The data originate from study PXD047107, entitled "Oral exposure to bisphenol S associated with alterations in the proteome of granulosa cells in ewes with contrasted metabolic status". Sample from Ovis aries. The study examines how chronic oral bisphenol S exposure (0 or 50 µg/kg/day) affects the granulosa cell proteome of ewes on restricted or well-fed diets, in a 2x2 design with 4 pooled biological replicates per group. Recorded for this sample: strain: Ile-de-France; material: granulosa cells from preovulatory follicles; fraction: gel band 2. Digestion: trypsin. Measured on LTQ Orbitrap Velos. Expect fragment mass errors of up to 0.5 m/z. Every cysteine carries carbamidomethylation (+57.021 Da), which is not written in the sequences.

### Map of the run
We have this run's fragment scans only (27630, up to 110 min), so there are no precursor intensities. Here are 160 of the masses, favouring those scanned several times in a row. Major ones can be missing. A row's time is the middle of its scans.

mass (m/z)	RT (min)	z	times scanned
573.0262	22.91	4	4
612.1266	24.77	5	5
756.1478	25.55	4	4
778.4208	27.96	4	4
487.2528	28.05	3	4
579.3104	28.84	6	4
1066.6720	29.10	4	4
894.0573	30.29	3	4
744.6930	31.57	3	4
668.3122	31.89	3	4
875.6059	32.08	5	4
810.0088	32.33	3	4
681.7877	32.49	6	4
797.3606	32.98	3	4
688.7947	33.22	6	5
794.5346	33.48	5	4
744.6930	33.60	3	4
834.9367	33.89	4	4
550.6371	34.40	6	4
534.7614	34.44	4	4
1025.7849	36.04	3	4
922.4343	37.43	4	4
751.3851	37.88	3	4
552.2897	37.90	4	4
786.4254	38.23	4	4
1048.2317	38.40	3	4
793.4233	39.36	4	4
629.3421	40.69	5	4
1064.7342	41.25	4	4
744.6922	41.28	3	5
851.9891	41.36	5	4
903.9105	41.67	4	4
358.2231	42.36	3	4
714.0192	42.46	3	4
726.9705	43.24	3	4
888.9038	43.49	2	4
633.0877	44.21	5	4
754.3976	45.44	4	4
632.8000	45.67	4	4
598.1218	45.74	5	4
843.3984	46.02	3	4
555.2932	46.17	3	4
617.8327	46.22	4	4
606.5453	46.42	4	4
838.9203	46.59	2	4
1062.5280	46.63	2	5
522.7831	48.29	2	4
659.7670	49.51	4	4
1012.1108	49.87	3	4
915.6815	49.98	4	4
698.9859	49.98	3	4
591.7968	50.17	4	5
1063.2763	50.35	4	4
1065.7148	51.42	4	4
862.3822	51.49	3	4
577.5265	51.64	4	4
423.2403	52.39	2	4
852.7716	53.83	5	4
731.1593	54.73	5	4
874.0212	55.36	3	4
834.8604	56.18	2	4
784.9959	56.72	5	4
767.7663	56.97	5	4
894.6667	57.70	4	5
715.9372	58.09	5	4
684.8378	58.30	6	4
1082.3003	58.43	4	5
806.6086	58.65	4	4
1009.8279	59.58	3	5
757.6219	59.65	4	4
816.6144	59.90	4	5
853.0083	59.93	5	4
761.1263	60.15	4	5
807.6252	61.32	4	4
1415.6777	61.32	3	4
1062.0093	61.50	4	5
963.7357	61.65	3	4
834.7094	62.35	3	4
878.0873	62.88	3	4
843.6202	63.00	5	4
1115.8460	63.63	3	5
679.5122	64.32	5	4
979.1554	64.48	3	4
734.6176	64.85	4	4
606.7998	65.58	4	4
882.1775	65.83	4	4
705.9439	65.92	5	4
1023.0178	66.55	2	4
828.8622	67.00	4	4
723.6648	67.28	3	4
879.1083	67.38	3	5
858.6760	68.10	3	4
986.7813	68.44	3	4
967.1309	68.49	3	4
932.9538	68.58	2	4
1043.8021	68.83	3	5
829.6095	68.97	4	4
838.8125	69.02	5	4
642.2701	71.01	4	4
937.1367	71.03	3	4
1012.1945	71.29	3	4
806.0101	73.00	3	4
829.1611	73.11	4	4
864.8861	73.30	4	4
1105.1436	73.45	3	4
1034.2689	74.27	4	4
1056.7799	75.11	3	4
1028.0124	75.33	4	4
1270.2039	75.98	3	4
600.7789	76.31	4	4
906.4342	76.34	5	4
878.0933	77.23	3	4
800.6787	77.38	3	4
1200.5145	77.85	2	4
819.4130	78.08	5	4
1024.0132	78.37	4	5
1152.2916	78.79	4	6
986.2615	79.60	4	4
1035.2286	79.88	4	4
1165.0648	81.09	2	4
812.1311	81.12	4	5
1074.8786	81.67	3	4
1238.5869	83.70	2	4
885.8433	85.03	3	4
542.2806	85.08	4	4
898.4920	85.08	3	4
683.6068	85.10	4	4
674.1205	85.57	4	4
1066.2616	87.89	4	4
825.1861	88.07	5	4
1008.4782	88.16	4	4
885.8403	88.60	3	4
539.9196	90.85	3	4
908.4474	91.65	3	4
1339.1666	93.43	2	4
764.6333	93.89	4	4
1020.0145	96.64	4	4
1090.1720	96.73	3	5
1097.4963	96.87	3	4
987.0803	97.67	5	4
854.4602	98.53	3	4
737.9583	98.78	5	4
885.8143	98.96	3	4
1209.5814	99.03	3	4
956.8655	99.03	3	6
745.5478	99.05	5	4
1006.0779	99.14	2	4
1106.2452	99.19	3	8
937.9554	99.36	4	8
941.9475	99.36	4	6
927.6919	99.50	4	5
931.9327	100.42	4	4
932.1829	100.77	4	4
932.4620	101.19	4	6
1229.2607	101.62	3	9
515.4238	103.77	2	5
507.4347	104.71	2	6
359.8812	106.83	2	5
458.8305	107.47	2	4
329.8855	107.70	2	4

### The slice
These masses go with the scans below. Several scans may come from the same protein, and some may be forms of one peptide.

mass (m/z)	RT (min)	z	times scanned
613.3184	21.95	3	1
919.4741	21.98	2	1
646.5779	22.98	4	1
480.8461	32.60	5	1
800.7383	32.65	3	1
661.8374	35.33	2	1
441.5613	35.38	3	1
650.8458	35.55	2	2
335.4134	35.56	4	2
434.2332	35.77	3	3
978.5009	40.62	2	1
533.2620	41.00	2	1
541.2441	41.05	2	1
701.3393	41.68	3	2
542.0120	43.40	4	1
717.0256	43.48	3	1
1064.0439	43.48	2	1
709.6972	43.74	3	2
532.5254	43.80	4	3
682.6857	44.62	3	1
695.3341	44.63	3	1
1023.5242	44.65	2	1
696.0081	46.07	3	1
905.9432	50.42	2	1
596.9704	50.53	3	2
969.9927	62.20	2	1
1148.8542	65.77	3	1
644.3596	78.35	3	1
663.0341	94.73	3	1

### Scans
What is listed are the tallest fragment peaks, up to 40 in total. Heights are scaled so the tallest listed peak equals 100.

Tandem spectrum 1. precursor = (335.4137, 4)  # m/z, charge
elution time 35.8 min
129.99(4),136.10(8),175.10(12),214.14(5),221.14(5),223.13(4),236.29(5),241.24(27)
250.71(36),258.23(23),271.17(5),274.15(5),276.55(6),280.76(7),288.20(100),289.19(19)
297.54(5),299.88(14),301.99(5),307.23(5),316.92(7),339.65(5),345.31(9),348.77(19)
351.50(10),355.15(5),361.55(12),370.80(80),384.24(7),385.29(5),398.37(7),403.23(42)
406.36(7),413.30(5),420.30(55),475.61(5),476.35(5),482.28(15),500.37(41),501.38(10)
Labelled peaks: 175.10 [y1]; 288.20 [y2]; 403.23 [y3]; 258.23 [b2]; 370.80 [b6^2]; 250.71 [b4^2 or y4^2]; 420.30 [y7^2 or b7^2]; 482.28 [b4-H2O or y4-H2O]; 500.37 [y4 or b4]
Sequence: TRLESDVPDLR and a calcium ion in place of two protons (+37.947 Da), position not fixed by the fragments (prob. 90%)
From: Fibrinogen alpha chain (FGA, A0AC11E6W8)

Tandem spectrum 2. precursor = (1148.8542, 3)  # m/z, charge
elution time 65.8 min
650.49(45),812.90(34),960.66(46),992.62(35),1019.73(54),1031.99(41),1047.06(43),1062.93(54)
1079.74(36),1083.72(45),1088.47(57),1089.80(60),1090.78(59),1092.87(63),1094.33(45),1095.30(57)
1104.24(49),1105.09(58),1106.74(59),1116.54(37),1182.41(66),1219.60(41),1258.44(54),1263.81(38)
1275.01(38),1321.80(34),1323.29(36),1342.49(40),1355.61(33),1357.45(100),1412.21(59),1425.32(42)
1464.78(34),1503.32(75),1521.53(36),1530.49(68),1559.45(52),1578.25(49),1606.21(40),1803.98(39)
Labelled peaks: -
Sequence: not identified

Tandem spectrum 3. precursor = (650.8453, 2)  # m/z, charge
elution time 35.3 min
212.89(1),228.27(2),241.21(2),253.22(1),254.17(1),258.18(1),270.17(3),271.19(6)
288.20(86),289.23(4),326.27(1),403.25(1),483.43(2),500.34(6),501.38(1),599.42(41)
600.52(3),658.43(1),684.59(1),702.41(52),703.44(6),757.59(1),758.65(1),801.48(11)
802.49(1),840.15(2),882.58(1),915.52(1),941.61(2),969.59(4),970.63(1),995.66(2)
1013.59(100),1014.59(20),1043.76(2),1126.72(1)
Labelled peaks: 288.20 [y2]; 403.25 [y3]; 599.42 [y5]; 702.41 [b6]; 1013.59 [b9]; 270.17 [y2-H2O]; 271.19 [y2-NH3]; 241.21 [b2-NH3]; 995.66 [b9-H2O]; 801.48 [y7 or b7]; 703.44 [b6 iso1]; 1014.59 [b9 iso1]
Sequence: TRLESDVPDLR (prob. 99%)
From: Fibrinogen alpha chain (FGA, A0AC11E6W8)

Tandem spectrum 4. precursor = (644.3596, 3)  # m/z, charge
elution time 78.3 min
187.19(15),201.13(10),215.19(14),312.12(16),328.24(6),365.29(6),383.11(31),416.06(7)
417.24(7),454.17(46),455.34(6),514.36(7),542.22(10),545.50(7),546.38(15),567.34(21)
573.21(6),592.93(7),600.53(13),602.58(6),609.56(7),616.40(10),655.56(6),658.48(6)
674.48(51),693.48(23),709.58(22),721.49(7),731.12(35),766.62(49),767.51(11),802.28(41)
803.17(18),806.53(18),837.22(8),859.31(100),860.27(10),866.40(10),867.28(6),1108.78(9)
Labelled peaks: 545.50 [y4]; 658.48 [y5]; 709.58 [y11^2]; 766.62 [y12^2]; 802.28 [y13^2]; 859.31 [y14^2]; 573.21 [y14^3]; 215.19 [b2]; 328.24 [b3]; 514.36 [b5]; 187.19 [a2]
Sequence: TLLADPTYRELIEQLR (prob. 90%)
From: Stress induced phosphoprotein 1 (STIP1, A0AC11ELJ4)

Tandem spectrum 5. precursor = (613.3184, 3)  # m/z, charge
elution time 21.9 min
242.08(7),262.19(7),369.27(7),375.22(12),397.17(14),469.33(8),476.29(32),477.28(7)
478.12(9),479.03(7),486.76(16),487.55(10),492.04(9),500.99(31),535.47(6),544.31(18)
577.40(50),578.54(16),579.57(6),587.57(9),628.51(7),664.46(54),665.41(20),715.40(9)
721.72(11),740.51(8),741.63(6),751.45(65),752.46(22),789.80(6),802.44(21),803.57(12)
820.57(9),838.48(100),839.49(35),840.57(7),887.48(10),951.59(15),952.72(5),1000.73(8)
Labelled peaks: 262.19 [y2]; 375.22 [y3]; 476.29 [y4]; 577.40 [y5]; 664.46 [y6]; 751.45 [y7]; 838.48 [y8]; 951.59 [y9]; 721.72 [y13^2]; 397.17 [b4]; 740.51 [b7]; 887.48 [b8]; 1000.73 [b9]; 500.99 [b9^2]; 544.31 [b10^2]; 242.08 [b3-H2O]; 492.04 [b9-H2O^2]; 535.47 [b10-H2O^2]; 369.27 [a4]; 477.28 [y4 iso1]; 578.54 [y5 iso1]; 665.41 [y6 iso1]; 752.46 [y7 iso1]; 839.49 [y8 iso1]; 952.72 [y9 iso1]
Sequence: TSAHSKQFLSSSTTISR (prob. 99%)
From: Fibrinogen alpha chain (FGA, A0AC11E6W8)

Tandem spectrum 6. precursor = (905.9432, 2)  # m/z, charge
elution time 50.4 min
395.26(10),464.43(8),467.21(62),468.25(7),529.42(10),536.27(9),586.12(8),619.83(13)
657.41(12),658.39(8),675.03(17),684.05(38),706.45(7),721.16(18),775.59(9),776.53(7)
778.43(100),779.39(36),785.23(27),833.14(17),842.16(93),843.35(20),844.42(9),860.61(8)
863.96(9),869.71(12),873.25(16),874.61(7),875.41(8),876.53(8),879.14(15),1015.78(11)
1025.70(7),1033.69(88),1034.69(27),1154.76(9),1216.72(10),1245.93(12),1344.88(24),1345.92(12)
Labelled peaks: -
Sequence: unknown

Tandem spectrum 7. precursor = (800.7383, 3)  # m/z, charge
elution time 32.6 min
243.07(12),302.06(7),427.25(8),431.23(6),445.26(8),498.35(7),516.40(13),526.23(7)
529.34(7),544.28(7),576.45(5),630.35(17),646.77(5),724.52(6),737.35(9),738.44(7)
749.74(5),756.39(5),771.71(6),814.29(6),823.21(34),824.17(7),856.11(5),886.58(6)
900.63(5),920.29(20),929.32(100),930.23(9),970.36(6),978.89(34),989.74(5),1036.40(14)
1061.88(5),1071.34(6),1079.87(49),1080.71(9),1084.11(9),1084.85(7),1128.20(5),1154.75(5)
Labelled peaks: 529.34 [y5]; 630.35 [y6]; 823.21 [y16^2]; 929.32 [y18^2]; 978.89 [y19^2]; 1036.40 [y20^2]; 1079.87 [y21^2]; 243.07 [b2]; 445.26 [b4]; 544.28 [b5]; 756.39 [b7]; 1084.11 [b21^2]; 920.29 [y18-H2O^2]; 427.25 [b4-H2O]; 526.23 [b5-H2O]
Sequence: LESDVPDLREIGSSGSKTSAHSK (prob. 99%)
From: Fibrinogen alpha chain (FGA, A0AC11E6W8)

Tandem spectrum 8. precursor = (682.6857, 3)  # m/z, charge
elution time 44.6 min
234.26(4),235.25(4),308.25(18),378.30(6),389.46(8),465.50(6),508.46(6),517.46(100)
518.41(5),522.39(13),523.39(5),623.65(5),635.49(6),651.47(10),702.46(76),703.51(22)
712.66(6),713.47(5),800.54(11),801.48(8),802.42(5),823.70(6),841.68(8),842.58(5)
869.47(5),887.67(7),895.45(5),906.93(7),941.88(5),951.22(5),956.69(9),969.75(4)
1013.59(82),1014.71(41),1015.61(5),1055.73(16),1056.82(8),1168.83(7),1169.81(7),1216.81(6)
Labelled peaks: 234.26 [y2]; 378.30 [y4]; 522.39 [y6]; 635.49 [y7]; 517.46 [y10^2]; 623.65 [y12^2]; 702.46 [b6]; 1013.59 [b9]; 508.46 [y10-H2O^2]; 523.39 [y6 iso1]; 703.51 [b6 iso1]; 1014.71 [b9 iso1]
Sequence: TRLESDVPDLREIGSSGSK (prob. 99%)
From: Fibrinogen alpha chain (FGA, A0AC11E6W8)

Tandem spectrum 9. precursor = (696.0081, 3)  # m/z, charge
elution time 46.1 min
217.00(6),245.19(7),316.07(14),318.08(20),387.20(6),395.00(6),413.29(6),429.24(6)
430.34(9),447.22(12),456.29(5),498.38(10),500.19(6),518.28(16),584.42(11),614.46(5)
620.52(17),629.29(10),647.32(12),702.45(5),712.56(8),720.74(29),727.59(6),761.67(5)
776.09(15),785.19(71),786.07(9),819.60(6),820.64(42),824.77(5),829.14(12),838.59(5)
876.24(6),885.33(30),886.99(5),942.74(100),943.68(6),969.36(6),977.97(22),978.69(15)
Labelled peaks: 456.29 [y4]; 584.42 [y6]; 712.56 [y7]; 413.29 [y8^2]; 498.38 [y10^2]; 620.52 [y12^2]; 720.74 [y14^2]; 785.19 [y15^2]; 820.64 [y16^2]; 885.33 [y17^2]; 942.74 [y18^2]; 977.97 [y19^2]; 318.08 [b3]; 447.22 [b4]; 518.28 [b5]; 647.32 [b6]; 776.09 [y15-H2O^2]; 429.24 [b4-H2O]; 500.19 [b5-H2O]; 629.29 [b6-H2O]
Sequence: MADEAESIEDLGIKGAHATK (prob. 99%)
From: Fibrinogen alpha chain (FGA, A0AC11E6W8)

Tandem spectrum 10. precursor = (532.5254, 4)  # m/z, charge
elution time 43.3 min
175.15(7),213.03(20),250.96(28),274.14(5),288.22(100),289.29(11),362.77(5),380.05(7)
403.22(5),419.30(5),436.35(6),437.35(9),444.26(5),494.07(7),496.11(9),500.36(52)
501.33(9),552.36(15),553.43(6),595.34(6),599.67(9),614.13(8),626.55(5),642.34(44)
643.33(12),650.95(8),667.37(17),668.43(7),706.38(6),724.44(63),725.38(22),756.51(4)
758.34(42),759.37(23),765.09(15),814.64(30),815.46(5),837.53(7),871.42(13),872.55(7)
Compared with scan 1, the neutral mass is about 788.45 Da heavier. Shared peaks include scan 1's y1, y2 and y3. Moved by the same mass, divided by the ion's charge: that scan's b6^2 to 765.09 (b13^2 here).
Labelled peaks: 175.15 [y1]; 288.22 [y2]; 403.22 [y3]; 500.36 [y4]; 250.96 [y4^2]; 650.95 [y11^2]; 496.11 [y13^3]; 642.34 [b5]; 599.67 [b10^2]; 765.09 [b13^2]; 814.64 [b14^2]; 501.33 [y4 iso1]; 643.33 [b5 iso1]
Sequence: LHEFDGKTRLESDVPDLR (prob. 99%)
From: Fibrinogen alpha chain (FGA, A0AC11E6W8)

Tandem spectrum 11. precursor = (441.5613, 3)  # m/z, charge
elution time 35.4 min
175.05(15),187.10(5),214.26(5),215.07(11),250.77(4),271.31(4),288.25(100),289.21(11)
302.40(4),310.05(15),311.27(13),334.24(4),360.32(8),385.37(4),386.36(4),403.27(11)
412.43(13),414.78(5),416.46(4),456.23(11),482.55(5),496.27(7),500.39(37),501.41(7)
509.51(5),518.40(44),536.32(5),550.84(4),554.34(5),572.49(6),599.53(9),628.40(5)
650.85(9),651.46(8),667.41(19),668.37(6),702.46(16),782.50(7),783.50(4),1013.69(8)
Compared with scan 3, the neutral mass is about 21.99 Da heavier. The peaks in common include that scan's y2, y3 and y5.
Labelled peaks: 175.05 [y1]; 288.25 [y2]; 403.27 [y3]; 599.53 [y5]; 518.40 [b9^2]; 271.31 [y2-NH3]; 385.37 [y3-H2O]; 386.36 [y3-NH3]; 412.43 [y7^2 or b7^2]; 500.39 [y4 or b4]
Sequence: TRLESDVPDLR and a sodium ion in place of a proton (+21.982 Da), position not fixed by the fragments (prob. 90%)
From: Fibrinogen alpha chain (FGA, A0AC11E6W8)

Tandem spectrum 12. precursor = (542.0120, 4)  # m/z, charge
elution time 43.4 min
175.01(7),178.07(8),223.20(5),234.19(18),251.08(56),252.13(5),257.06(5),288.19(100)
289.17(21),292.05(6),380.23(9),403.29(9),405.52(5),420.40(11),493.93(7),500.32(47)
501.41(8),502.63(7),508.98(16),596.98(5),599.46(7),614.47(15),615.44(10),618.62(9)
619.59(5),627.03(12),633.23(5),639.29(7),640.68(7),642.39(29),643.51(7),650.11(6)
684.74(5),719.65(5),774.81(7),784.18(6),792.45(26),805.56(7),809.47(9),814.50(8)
Against scan 10, the neutral mass is about 37.95 Da heavier. The peaks in common include that scan's b5, y1, y2, y3 and y4. Shifted by that mass, divided by the ion's charge: that scan's y13^3 to 508.98.
Labelled peaks: 175.01 [y1]; 288.19 [y2]; 403.29 [y3]; 500.32 [y4]; 420.40 [y7^2]; 508.98 [y13^3]; 251.08 [b2]; 380.23 [b3]; 642.39 [b5]; 627.03 [b16^3]; 809.47 [b7-H2O]; 223.20 [a2]; 501.41 [y4 iso1]; 643.51 [b5 iso1]
Sequence: LHEFDGKTRLESDVPDLR with a calcium ion in place of two protons (+37.947 Da); the site is not settled (prob. 90%)
From: Fibrinogen alpha chain (FGA, A0AC11E6W8)

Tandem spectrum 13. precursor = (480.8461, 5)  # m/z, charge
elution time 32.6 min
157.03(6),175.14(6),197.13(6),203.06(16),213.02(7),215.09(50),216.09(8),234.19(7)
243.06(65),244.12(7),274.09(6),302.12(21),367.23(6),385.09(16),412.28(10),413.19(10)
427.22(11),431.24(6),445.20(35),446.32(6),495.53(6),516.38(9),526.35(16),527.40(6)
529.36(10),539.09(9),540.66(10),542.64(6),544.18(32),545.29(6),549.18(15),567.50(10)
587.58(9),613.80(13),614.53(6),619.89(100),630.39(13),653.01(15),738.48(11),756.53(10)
Same neutral mass as scan 7, in a different charge state and at about the same time. Shared peaks include scan 7's b2, b4, b5, b7, y5 and y6.
Labelled peaks: 234.19 [y2]; 529.36 [y5]; 630.39 [y6]; 495.53 [y10^2]; 539.09 [y11^2]; 567.50 [y12^2]; 549.18 [y16^3]; 587.58 [y17^3]; 619.89 [y18^3]; 653.01 [y19^3]; 243.06 [b2]; 445.20 [b4]; 544.18 [b5]; 756.53 [b7]; 427.22 [b4-H2O]; 526.35 [b5-H2O]; 738.48 [b7-H2O]; 215.09 [a2]; 302.12 [a3]; 516.38 [a5]; 446.32 [b4 iso1]; 527.40 [b5-H2O iso1]; 545.29 [b5 iso1]
Sequence: LESDVPDLREIGSSGSKTSAHSK (prob. 99%)
From: Fibrinogen alpha chain (FGA, A0AC11E6W8)

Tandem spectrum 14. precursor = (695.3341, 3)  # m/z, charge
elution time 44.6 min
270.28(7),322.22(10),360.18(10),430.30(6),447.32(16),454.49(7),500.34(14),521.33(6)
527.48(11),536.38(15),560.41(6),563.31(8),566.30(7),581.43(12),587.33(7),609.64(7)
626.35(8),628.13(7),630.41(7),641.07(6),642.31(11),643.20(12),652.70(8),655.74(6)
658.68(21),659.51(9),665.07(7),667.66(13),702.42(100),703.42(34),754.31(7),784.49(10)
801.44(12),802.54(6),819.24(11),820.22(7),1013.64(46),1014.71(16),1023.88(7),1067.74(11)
Labelled peaks: 536.38 [y10^2]; 500.34 [b4]; 587.33 [b5]; 702.42 [b6]; 801.44 [b7]; 1013.64 [b9]; 360.18 [y4-H2O]; 447.32 [y5-H2O]; 527.48 [y10-H2O^2]; 642.31 [y12^2 or b11^2]; 703.42 [b6 iso1]; 1014.71 [b9 iso1]
Sequence: TRLESDVPDLREIGSSGSK and a calcium ion in place of two protons (+37.947 Da), position not fixed by the fragments (prob. 40%)
From: Fibrinogen alpha chain (FGA, A0AC11E6W8), if the peptide is right

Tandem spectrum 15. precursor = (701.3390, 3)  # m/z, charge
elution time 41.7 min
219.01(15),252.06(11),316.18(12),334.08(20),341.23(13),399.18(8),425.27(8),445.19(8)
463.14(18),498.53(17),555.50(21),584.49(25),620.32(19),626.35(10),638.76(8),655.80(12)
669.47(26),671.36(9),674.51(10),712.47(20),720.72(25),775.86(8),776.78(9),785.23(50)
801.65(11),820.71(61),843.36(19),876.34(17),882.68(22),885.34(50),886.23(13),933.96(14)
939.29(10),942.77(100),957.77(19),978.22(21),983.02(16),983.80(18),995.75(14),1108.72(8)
Relative to scan 9, this peptide measures about 15.99 Da heavier. Recurring here: scan 9's y10^2, y12^2, y14^2, y15^2, y16^2, y17^2, y18^2 and y19^2. Shifted by that mass: that scan's b3 to 334.08, b4 to 463.14.
Labelled peaks: 584.49 [y6]; 712.47 [y7]; 882.68 [y9]; 995.75 [y10]; 498.53 [y10^2]; 620.32 [y12^2]; 720.72 [y14^2]; 785.23 [y15^2]; 820.71 [y16^2]; 885.34 [y17^2]; 942.77 [y18^2]; 978.22 [y19^2]; 219.01 [b2]; 334.08 [b3]; 463.14 [b4]; 316.18 [b3-H2O]; 445.19 [b4-H2O]
Sequence: M(+15.99)ADEAESIEDLGIKGAHATK (prob. 99%)
From: Fibrinogen alpha chain (FGA, A0AC11E6W8)

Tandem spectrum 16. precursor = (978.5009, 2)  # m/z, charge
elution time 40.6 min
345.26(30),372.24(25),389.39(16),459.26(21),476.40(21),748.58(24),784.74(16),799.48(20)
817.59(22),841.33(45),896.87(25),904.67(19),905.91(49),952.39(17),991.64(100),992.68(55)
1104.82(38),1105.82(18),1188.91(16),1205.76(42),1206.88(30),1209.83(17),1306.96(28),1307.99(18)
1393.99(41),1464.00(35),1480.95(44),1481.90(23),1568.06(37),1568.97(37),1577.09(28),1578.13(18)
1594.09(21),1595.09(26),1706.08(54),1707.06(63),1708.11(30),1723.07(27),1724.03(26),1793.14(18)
Labelled peaks: 748.58 [y8]; 904.67 [y9]; 991.64 [y10]; 1104.82 [y11]; 1205.76 [y12]; 1306.96 [y13]; 1393.99 [y14]; 1480.95 [y15]; 1568.06 [y16]; 784.74 [y16^2]; 841.33 [y17^2]; 389.39 [b3]; 1594.09 [b16]; 1723.07 [b17]; 1188.91 [y12-NH3]; 372.24 [b3-NH3]; 1577.09 [b16-NH3]; 1706.08 [b17-NH3]; 1793.14 [b18-NH3]; 476.40 [b4 or y4]; 905.91 [b18^2 or y18-H2O^2]; 992.68 [y10 iso1]; 1105.82 [y11 iso1]; 1206.88 [y12 iso1]; 1307.99 [y13 iso1]; 1481.90 [y15 iso1]; 1568.97 [y16 iso1]; 1578.13 [b16-NH3 iso1]; 1595.09 [b16 iso1]; 1707.06 [b17-NH3 iso1]; 1724.03 [b17 iso1]
Sequence: QFLSSSTTISRGGSALESK (prob. 99%)
From: Fibrinogen alpha chain (FGA, A0AC11E6W8)

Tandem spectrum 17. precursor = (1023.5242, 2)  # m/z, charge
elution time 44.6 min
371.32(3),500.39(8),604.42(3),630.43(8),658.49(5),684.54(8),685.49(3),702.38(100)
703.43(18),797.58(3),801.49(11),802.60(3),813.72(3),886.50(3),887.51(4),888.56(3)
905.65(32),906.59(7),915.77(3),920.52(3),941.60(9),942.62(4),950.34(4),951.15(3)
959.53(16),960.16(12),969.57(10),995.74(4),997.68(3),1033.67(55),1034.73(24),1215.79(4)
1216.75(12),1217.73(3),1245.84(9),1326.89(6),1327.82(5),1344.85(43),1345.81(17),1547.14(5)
Against scan 3, this peptide measures about 745.36 Da heavier. Shared peaks include that scan's b6. Moved by the same mass: that scan's y2 to 1033.67 (y10 here), y5 to 1344.85 (y13 here).
Labelled peaks: 920.52 [y9]; 1033.67 [y10]; 1245.84 [y12]; 1344.85 [y13]; 371.32 [b3]; 500.39 [b4]; 702.38 [b6]; 801.49 [b7]; 1326.89 [y13-H2O]; 684.54 [b6-H2O]; 941.60 [b18-H2O^2]; 703.43 [b6 iso1]; 802.60 [b7 iso1]; 1034.73 [y10 iso1]; 1345.81 [y13 iso1]
Sequence: TRLESDVPDLREIGSSGSK (prob. 90%)
From: Fibrinogen alpha chain (FGA, A0AC11E6W8)

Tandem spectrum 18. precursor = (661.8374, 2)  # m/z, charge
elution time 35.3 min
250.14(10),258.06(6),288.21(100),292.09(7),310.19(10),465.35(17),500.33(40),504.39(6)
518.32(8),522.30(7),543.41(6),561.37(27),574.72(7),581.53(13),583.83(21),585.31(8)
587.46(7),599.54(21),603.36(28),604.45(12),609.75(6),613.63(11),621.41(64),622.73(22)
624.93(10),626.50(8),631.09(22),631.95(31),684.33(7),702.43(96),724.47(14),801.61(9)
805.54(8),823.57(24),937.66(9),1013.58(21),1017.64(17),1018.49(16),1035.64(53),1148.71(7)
Against scan 3, this peptide measures about 21.98 Da heavier. Shared peaks include scan 3's b6 and y2. Moved by the same mass: that scan's b9 to 1035.64, y5 to 621.41.
Labelled peaks: 288.21 [y2]; 522.30 [y4]; 621.41 [y5]; 823.57 [y7]; 258.06 [b2]; 500.33 [b4]; 587.46 [b5]; 702.43 [b6]; 801.61 [b7]; 1035.64 [b9]; 518.32 [b9^2]; 1148.71 [b10]; 504.39 [y4-H2O]; 603.36 [y5-H2O]; 805.54 [y7-H2O]; 684.33 [b6-H2O]; 1017.64 [b9-H2O]; 604.45 [y5-H2O iso1]
Sequence: TRLESDVPDLR and a sodium ion in place of a proton (+21.982 Da), position not fixed by the fragments (prob. 90%)
From: Fibrinogen alpha chain (FGA, A0AC11E6W8)

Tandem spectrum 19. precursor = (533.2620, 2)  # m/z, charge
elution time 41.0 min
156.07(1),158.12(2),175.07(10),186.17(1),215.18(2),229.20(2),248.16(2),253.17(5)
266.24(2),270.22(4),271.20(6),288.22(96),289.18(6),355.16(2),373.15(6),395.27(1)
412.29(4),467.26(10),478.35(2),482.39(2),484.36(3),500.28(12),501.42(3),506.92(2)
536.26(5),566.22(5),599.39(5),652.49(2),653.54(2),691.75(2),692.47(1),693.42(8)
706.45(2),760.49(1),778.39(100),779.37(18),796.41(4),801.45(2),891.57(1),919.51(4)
Relative to scan 11, the neutral mass is about 257.15 Da lighter. Recurring here: scan 11's y1, y2 and y5.
Labelled peaks: 175.07 [y1]; 288.22 [y2]; 500.28 [y4]; 599.39 [y5]; 412.29 [y7^2]; 467.26 [b4]; 566.22 [b5]; 778.39 [b7]; 270.22 [y2-H2O]; 271.20 [y2-NH3]; 215.18 [a2]; 501.42 [y4 iso1]; 779.37 [b7 iso1]
Sequence: LESDVPDLR with a sodium ion in place of a proton (+21.982 Da); the site is not settled (prob. 90%)
From: Fibrinogen alpha chain (FGA, A0AC11E6W8)

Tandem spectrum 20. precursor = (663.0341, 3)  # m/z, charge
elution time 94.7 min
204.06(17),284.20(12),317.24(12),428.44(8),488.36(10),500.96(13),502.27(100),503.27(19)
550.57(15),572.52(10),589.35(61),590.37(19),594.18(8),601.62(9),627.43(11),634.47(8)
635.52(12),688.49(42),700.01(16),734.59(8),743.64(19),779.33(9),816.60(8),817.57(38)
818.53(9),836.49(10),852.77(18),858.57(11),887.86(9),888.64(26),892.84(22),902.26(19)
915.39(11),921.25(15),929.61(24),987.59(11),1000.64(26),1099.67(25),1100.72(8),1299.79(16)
Labelled peaks: 204.06 [y2]; 317.24 [y3]; 502.27 [y5]; 589.35 [y6]; 688.49 [y7]; 817.57 [y8]; 888.64 [y9]; 987.59 [y10]; 779.33 [y17^2]; 852.77 [y18^2]; 902.26 [y19^2]; 284.20 [b3]; 488.36 [b5]; 858.57 [b9]; 929.61 [b10]; 1000.64 [b11]; 500.96 [b11^2]; 1099.67 [b12]; 550.57 [b12^2]; 1299.79 [b14]; 700.01 [b15^2]; 743.64 [b16^2]; 921.25 [b20^2]; 428.44 [y4-NH3]; 734.59 [b16-H2O^2]; 503.27 [y5 iso1]; 590.37 [y6 iso1]; 818.53 [y8 iso1]; 1100.72 [b12 iso1]
Sequence: ALVFGGELAAAVAEVSGQLGK (prob. 99%)
From: Solute carrier family 27 member 1 (SLC27A1, A0AC11BDF4)

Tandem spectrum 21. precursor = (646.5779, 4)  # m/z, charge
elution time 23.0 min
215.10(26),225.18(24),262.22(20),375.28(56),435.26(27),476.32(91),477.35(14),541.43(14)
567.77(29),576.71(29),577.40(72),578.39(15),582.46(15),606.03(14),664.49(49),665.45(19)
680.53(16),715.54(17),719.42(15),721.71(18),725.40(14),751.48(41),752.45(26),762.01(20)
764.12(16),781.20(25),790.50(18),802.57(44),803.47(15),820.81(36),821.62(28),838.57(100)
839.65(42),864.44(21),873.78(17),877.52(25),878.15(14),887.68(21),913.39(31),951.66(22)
Against scan 5, this peptide measures about 745.35 Da heavier. Shared peaks include scan 5's y2, y3, y4, y5, y6, y7, y8 and y13^2. Moved by the same mass, divided by the ion's charge: scan 5's b9^2 to 873.78 (b17^2 here).
Labelled peaks: 262.22 [y2]; 375.28 [y3]; 476.32 [y4]; 577.40 [y5]; 664.49 [y6]; 751.48 [y7]; 838.57 [y8]; 721.71 [y13^2]; 873.78 [b17^2]; 225.18 [b2-H2O]; 781.20 [y14-H2O^2 or y23^3]; 951.66 [y9 or b19-H2O^2]; 477.35 [y4 iso1]; 578.39 [y5 iso1]; 665.45 [y6 iso1]; 752.45 [y7 iso1]; 839.65 [y8 iso1]
Sequence: EIGSSGSKTSAHSKQFLSSSTTISR (prob. 99%)
From: Fibrinogen alpha chain (FGA, A0AC11E6W8)

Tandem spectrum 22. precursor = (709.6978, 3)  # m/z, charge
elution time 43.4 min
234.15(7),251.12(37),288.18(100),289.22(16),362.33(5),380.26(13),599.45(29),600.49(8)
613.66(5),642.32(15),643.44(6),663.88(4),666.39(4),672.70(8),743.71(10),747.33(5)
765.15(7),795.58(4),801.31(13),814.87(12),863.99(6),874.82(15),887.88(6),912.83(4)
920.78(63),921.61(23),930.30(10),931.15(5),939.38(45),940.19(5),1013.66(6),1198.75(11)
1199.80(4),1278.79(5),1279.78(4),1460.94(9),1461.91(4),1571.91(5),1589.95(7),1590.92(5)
The same neutral mass as scan 10, at another charge and at about the same time. The peaks in common include scan 10's b5, b13^2, b14^2 and y2.
Labelled peaks: 288.18 [y2]; 801.31 [y7]; 930.30 [y8]; 743.71 [y13^2]; 874.82 [y15^2]; 939.38 [y16^2]; 251.12 [b2]; 380.26 [b3]; 642.32 [b5]; 663.88 [b11^2]; 765.15 [b13^2]; 814.87 [b14^2]; 920.78 [b16^2]; 599.45 [y5 or b10^2]; 643.44 [b5 iso1]; 931.15 [y8 iso1]
Sequence: LHEFDGKTRLESDVPDLR (prob. 99%)
From: Fibrinogen alpha chain (FGA, A0AC11E6W8)

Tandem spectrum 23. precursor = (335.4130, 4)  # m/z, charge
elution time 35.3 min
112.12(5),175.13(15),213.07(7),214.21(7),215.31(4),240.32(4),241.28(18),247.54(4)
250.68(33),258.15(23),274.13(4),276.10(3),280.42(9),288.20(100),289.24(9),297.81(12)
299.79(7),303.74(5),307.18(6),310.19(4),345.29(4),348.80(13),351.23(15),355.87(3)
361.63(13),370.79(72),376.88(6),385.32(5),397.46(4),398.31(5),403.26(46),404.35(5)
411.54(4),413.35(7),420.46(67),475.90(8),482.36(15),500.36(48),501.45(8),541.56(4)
The same precursor as scan 1. The peaks in common include scan 1's b2, b6^2, y1, y2 and y3.
Labelled peaks: 175.13 [y1]; 288.20 [y2]; 403.26 [y3]; 376.88 [y6^2]; 258.15 [b2]; 370.79 [b6^2]; 385.32 [y3-H2O]; 475.90 [y8-H2O^2]; 361.63 [b6-H2O^2]; 250.68 [b4^2 or y4^2]; 420.46 [y7^2 or b7^2]; 482.36 [b4-H2O or y4-H2O]; 500.36 [y4 or b4]; 404.35 [y3 iso1]
Sequence: TRLESDVPDLR plus a calcium ion in place of two protons (+37.947 Da), site not determined (prob. 90%)
From: Fibrinogen alpha chain (FGA, A0AC11E6W8)

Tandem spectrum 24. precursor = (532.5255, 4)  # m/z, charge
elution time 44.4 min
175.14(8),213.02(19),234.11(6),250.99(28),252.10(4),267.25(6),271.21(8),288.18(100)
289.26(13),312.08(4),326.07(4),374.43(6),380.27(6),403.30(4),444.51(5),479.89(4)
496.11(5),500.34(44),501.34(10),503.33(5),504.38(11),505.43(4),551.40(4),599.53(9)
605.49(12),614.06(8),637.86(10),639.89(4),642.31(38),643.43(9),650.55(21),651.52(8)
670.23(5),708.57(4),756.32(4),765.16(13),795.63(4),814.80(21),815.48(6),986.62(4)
Same precursor as scan 10. Shared peaks include scan 10's b5, b10^2, b13^2, b14^2, y1, y2, y3 and y4.
Labelled peaks: 175.14 [y1]; 288.18 [y2]; 403.30 [y3]; 500.34 [y4]; 380.27 [b3]; 642.31 [b5]; 599.53 [b10^2]; 765.16 [b13^2]; 814.80 [b14^2]; 614.06 [b16^3]; 271.21 [y2-NH3]; 250.99 [y4^2 or b2]; 501.34 [y4 iso1]; 643.43 [b5 iso1]
Sequence: LHEFDGKTRLESDVPDLR (prob. 99%)
From: Fibrinogen alpha chain (FGA, A0AC11E6W8)

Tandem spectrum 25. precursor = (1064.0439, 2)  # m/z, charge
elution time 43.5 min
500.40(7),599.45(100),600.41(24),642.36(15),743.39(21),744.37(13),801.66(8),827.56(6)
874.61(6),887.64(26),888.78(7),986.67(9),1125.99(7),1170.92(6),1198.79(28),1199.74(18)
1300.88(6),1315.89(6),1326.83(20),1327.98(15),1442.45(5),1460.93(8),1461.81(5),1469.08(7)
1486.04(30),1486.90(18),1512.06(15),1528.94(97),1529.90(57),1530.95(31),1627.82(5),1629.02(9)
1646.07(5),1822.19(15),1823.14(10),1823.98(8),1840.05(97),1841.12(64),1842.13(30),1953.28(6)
Same neutral mass as scan 22, in a different charge state and at about the same time. Shared peaks include that scan's b5, y7, y13^2 and y15^2.
Labelled peaks: 500.40 [y4]; 599.45 [y5]; 801.66 [y7]; 1300.88 [y11]; 1486.04 [y13]; 743.39 [y13^2]; 874.61 [y15^2]; 642.36 [b5]; 827.56 [b7]; 1326.83 [b11]; 1528.94 [b13]; 1627.82 [b14]; 1840.05 [b16]; 1953.28 [b17]; 1469.08 [y13-NH3]; 1822.19 [b16-H2O]; 600.41 [y5 iso1]; 1327.98 [b11 iso1]; 1486.90 [y13 iso1]; 1529.90 [b13 iso1]; 1823.14 [b16-H2O iso1]; 1841.12 [b16 iso1]
Sequence: LHEFDGKTRLESDVPDLR (prob. 99%)
From: Fibrinogen alpha chain (FGA, A0AC11E6W8)

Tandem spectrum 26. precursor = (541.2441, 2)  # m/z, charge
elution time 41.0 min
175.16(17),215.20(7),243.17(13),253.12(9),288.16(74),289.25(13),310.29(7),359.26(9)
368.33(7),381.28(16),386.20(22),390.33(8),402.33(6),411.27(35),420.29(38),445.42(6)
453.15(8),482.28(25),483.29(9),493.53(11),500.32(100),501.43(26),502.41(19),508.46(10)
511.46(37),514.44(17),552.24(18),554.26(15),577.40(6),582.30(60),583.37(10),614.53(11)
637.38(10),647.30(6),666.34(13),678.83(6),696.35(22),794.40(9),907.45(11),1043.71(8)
Labelled peaks: -
Sequence: unidentified

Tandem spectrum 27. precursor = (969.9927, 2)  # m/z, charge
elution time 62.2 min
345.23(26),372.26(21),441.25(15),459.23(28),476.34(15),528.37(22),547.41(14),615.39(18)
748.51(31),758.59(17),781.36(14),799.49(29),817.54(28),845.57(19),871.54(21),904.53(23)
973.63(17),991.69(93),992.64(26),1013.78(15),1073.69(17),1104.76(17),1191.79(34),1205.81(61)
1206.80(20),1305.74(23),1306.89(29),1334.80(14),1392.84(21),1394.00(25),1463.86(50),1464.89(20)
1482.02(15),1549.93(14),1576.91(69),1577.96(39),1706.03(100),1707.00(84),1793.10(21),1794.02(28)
Compared with scan 16, this peptide measures about 17.02 Da lighter. Recurring here: that scan's y8, y9, y10, y11, y12, y13 and y14. Moved by the same mass: scan 16's b3 to 372.26, b16 to 1576.91, b17 to 1706.03.
Labelled peaks: 476.34 [y4]; 547.41 [y5]; 748.51 [y8]; 904.53 [y9]; 991.69 [y10]; 1104.76 [y11]; 1205.81 [y12]; 1306.89 [y13]; 1394.00 [y14]; 372.26 [b3]; 459.23 [b4]; 1191.79 [b11]; 1305.74 [b13]; 1392.84 [b14]; 1463.86 [b15]; 1576.91 [b16]; 1706.03 [b17]; 1793.10 [b18]; 345.23 [y3-H2O]; 973.63 [y10-H2O]; 1549.93 [y16-H2O]; 441.25 [b4-H2O]; 528.37 [b5-H2O]; 615.39 [b6-H2O]; 817.54 [b8-H2O]; 992.64 [y10 iso1]; 1206.80 [y12 iso1]; 1464.89 [b15 iso1]; 1577.96 [b16 iso1]; 1707.00 [b17 iso1]; 1794.02 [b18 iso1]
Sequence: (-17.03)-QFLSSSTTISRGGSALESK (prob. 99%)
From: Fibrinogen alpha chain (FGA, A0AC11E6W8)

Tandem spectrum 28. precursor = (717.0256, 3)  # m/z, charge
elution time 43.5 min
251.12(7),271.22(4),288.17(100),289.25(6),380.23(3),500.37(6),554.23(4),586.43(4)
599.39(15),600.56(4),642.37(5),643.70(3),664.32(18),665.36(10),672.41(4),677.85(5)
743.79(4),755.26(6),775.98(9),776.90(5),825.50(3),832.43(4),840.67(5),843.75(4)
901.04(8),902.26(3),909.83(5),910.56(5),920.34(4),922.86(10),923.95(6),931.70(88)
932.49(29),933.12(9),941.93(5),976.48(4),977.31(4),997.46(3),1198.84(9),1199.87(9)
Labelled peaks: 288.17 [y2]; 500.37 [y4]; 599.39 [y5]; 1199.87 [y10]; 743.79 [y13^2]; 251.12 [b2]; 380.23 [b3]; 664.32 [b5]; 775.98 [b13^2]; 825.50 [b14^2]; 931.70 [b16^2]; 271.22 [y2-NH3]; 832.43 [b7-NH3]; 922.86 [b16-H2O^2 or b16-NH3^2]; 665.36 [b5 iso1]
Sequence: LHEFDGKTRLESDVPDLR and a sodium ion in place of a proton (+21.982 Da), position not fixed by the fragments (prob. 40%)
From: Fibrinogen alpha chain (FGA, A0AC11E6W8), if the peptide is right

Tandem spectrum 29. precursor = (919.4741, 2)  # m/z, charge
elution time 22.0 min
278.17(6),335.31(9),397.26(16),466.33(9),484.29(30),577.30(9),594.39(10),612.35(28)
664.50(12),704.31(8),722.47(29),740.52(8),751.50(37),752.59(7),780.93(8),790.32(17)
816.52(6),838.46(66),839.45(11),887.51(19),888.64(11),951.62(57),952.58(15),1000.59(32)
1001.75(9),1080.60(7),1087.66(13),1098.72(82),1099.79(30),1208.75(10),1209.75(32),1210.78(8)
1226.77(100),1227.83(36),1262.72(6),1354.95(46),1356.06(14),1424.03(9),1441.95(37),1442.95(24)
Same neutral mass as scan 5, at another charge and at about the same time. Shared peaks include scan 5's b7, b8, b9, y5, y6, y7, y8 and y9.
Labelled peaks: 577.30 [y5]; 664.50 [y6]; 751.50 [y7]; 838.46 [y8]; 951.62 [y9]; 1098.72 [y10]; 1226.77 [y11]; 1354.95 [y12]; 1441.95 [y13]; 790.32 [y14^2]; 397.26 [b4]; 484.29 [b5]; 612.35 [b6]; 740.52 [b7]; 887.51 [b8]; 1000.59 [b9]; 1087.66 [b10]; 1080.60 [y10-H2O]; 1208.75 [y11-H2O]; 1209.75 [y11-NH3]; 780.93 [y14-H2O^2]; 816.52 [y15-H2O^2]; 466.33 [b5-H2O]; 594.39 [b6-H2O]; 722.47 [b7-H2O]; 752.59 [y7 iso1]; 839.45 [y8 iso1]; 888.64 [b8 iso1]; 952.58 [y9 iso1]; 1001.75 [b9 iso1]; 1099.79 [y10 iso1]; 1210.78 [y11-NH3 iso1]; 1227.83 [y11 iso1]; 1356.06 [y12 iso1]; 1442.95 [y13 iso1]
Sequence: TSAHSKQFLSSSTTISR (prob. 99%)
From: Fibrinogen alpha chain (FGA, A0AC11E6W8)

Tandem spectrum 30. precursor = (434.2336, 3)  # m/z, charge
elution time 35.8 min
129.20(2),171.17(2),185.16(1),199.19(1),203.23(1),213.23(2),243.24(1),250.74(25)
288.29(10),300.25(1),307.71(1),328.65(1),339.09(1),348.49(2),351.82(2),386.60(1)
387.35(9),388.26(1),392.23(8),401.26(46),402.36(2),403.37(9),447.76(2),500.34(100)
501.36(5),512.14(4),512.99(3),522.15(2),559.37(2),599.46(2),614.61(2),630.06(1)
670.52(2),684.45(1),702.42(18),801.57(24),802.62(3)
The same neutral mass as scan 3, in a different charge state. Shared peaks include that scan's b6, y2, y3 and y5.
Labelled peaks: 288.29 [y2]; 403.37 [y3]; 599.46 [y5]; 702.42 [b6]; 351.82 [b6^2]; 559.37 [a5]; 250.74 [b4^2 or y4^2]; 401.26 [y7^2 or b7^2]; 500.34 [y4 or b4]; 801.57 [y7 or b7]
Sequence: TRLESDVPDLR (prob. 99%)
From: Fibrinogen alpha chain (FGA, A0AC11E6W8)

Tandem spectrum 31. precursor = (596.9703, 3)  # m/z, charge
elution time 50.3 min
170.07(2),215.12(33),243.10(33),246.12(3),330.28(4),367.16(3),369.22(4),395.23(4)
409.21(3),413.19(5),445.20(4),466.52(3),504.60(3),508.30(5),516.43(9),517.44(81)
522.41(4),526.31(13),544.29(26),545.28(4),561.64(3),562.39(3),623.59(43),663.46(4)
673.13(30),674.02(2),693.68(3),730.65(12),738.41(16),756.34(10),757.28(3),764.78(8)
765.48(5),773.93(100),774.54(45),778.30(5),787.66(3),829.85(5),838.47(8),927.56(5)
Compared with scan 17, this peptide measures about 257.14 Da lighter. Shifted by that mass: scan 17's b4 to 243.10 (b2 here), b6 to 445.20 (b4 here), b7 to 544.29 (b5 here).
Labelled peaks: 522.41 [y6]; 517.44 [y10^2]; 623.59 [y12^2]; 673.13 [y13^2]; 730.65 [y14^2]; 773.93 [y15^2]; 838.47 [y16^2]; 243.10 [b2]; 330.28 [b3]; 445.20 [b4]; 544.29 [b5]; 756.34 [b7]; 526.31 [b5-H2O]; 738.41 [b7-H2O]; 215.12 [a2]; 516.43 [y15^3 or a5]; 545.28 [b5 iso1]; 757.28 [b7 iso1]
Sequence: LESDVPDLREIGSSGSK (prob. 99%)
From: Fibrinogen alpha chain (FGA, A0AC11E6W8)

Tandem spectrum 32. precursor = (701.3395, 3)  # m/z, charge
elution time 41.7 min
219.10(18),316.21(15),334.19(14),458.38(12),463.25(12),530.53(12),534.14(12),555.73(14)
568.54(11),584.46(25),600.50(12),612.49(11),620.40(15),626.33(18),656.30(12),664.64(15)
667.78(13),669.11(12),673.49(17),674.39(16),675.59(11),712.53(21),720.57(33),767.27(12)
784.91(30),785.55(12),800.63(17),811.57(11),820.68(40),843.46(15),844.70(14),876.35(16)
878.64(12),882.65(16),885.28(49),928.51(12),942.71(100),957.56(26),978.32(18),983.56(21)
The same precursor as scan 15 and at about the same time. Shared peaks include that scan's y9, y12^2, y14^2, y15^2, y16^2, y17^2, y18^2 and y19^2.
Labelled peaks: 584.46 [y6]; 712.53 [y7]; 882.65 [y9]; 620.40 [y12^2]; 720.57 [y14^2]; 784.91 [y15^2]; 820.68 [y16^2]; 885.28 [y17^2]; 942.71 [y18^2]; 978.32 [y19^2]; 219.10 [b2]; 334.19 [b3]; 463.25 [b4]; 811.57 [y16-H2O^2]; 316.21 [b3-H2O]
Sequence: M(+15.99)ADEAESIEDLGIKGAHATK (prob. 99%)
From: Fibrinogen alpha chain (FGA, A0AC11E6W8)

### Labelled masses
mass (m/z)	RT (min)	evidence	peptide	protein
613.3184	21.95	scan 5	TSAHSKQFLSSSTTISR	FGA
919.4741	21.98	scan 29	TSAHSKQFLSSSTTISR	FGA
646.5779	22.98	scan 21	EIGSSGSKTSAHSKQFLSSSTTISR	FGA
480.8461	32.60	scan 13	LESDVPDLREIGSSGSKTSAHSK	FGA
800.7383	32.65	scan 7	LESDVPDLREIGSSGSKTSAHSK	FGA
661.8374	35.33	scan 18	TRLESDVPDLR and a sodium ion in place of a proton (+21.982 Da), position not fixed by the fragments	FGA
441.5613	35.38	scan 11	TRLESDVPDLR and a sodium ion in place of a proton (+21.982 Da), position not fixed by the fragments	FGA
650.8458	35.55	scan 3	TRLESDVPDLR	FGA
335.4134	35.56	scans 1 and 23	TRLESDVPDLR and a calcium ion in place of two protons (+37.947 Da), position not fixed by the fragments	FGA
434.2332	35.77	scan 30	TRLESDVPDLR	FGA
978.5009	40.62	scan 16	QFLSSSTTISRGGSALESK	FGA
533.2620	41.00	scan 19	LESDVPDLR, carrying a sodium ion in place of a proton (+21.982 Da) at an undetermined site	FGA
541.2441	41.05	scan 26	not assigned	-
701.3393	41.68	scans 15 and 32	M(+15.99)ADEAESIEDLGIKGAHATK	FGA
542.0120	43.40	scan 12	LHEFDGKTRLESDVPDLR, carrying a calcium ion in place of two protons (+37.947 Da) at an undetermined site	FGA
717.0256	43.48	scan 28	LHEFDGKTRLESDVPDLR plus a sodium ion in place of a proton (+21.982 Da), site not determined (only a guess)	FGA, if the peptide is right
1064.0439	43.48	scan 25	LHEFDGKTRLESDVPDLR	FGA
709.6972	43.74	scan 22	LHEFDGKTRLESDVPDLR	FGA
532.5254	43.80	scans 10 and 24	LHEFDGKTRLESDVPDLR	FGA
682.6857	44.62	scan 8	TRLESDVPDLREIGSSGSK	FGA
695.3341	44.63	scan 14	TRLESDVPDLREIGSSGSK + a calcium ion in place of two protons (+37.947 Da) (site open) (only a guess)	FGA, if the peptide is right
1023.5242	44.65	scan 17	TRLESDVPDLREIGSSGSK	FGA
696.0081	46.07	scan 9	MADEAESIEDLGIKGAHATK	FGA
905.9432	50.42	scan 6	not assigned	-
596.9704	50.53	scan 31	LESDVPDLREIGSSGSK	FGA
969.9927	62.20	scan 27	(-17.03)-QFLSSSTTISRGGSALESK	FGA
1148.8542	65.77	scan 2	not assigned	-
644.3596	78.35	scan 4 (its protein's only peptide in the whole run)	TLLADPTYRELIEQLR	STIP1 (rests on one peptide)
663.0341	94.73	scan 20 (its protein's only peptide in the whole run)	ALVFGGELAAAVAEVSGQLGK	SLC27A1 (rests on one peptide)

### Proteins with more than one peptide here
- Scans 1, 3, 5, 7, 8, 9, 10, 11, 12, 13, 15, 16, 17, 18, 19, 21, 22, 23, 24, 25, 27, 29, 30, 31 and 32: 10 peptides of Fibrinogen alpha chain (FGA, A0AC11E6W8). These scans cover residues 545-595 and 599-618 of its 864 residues. Scans 14 and 28 may belong here too.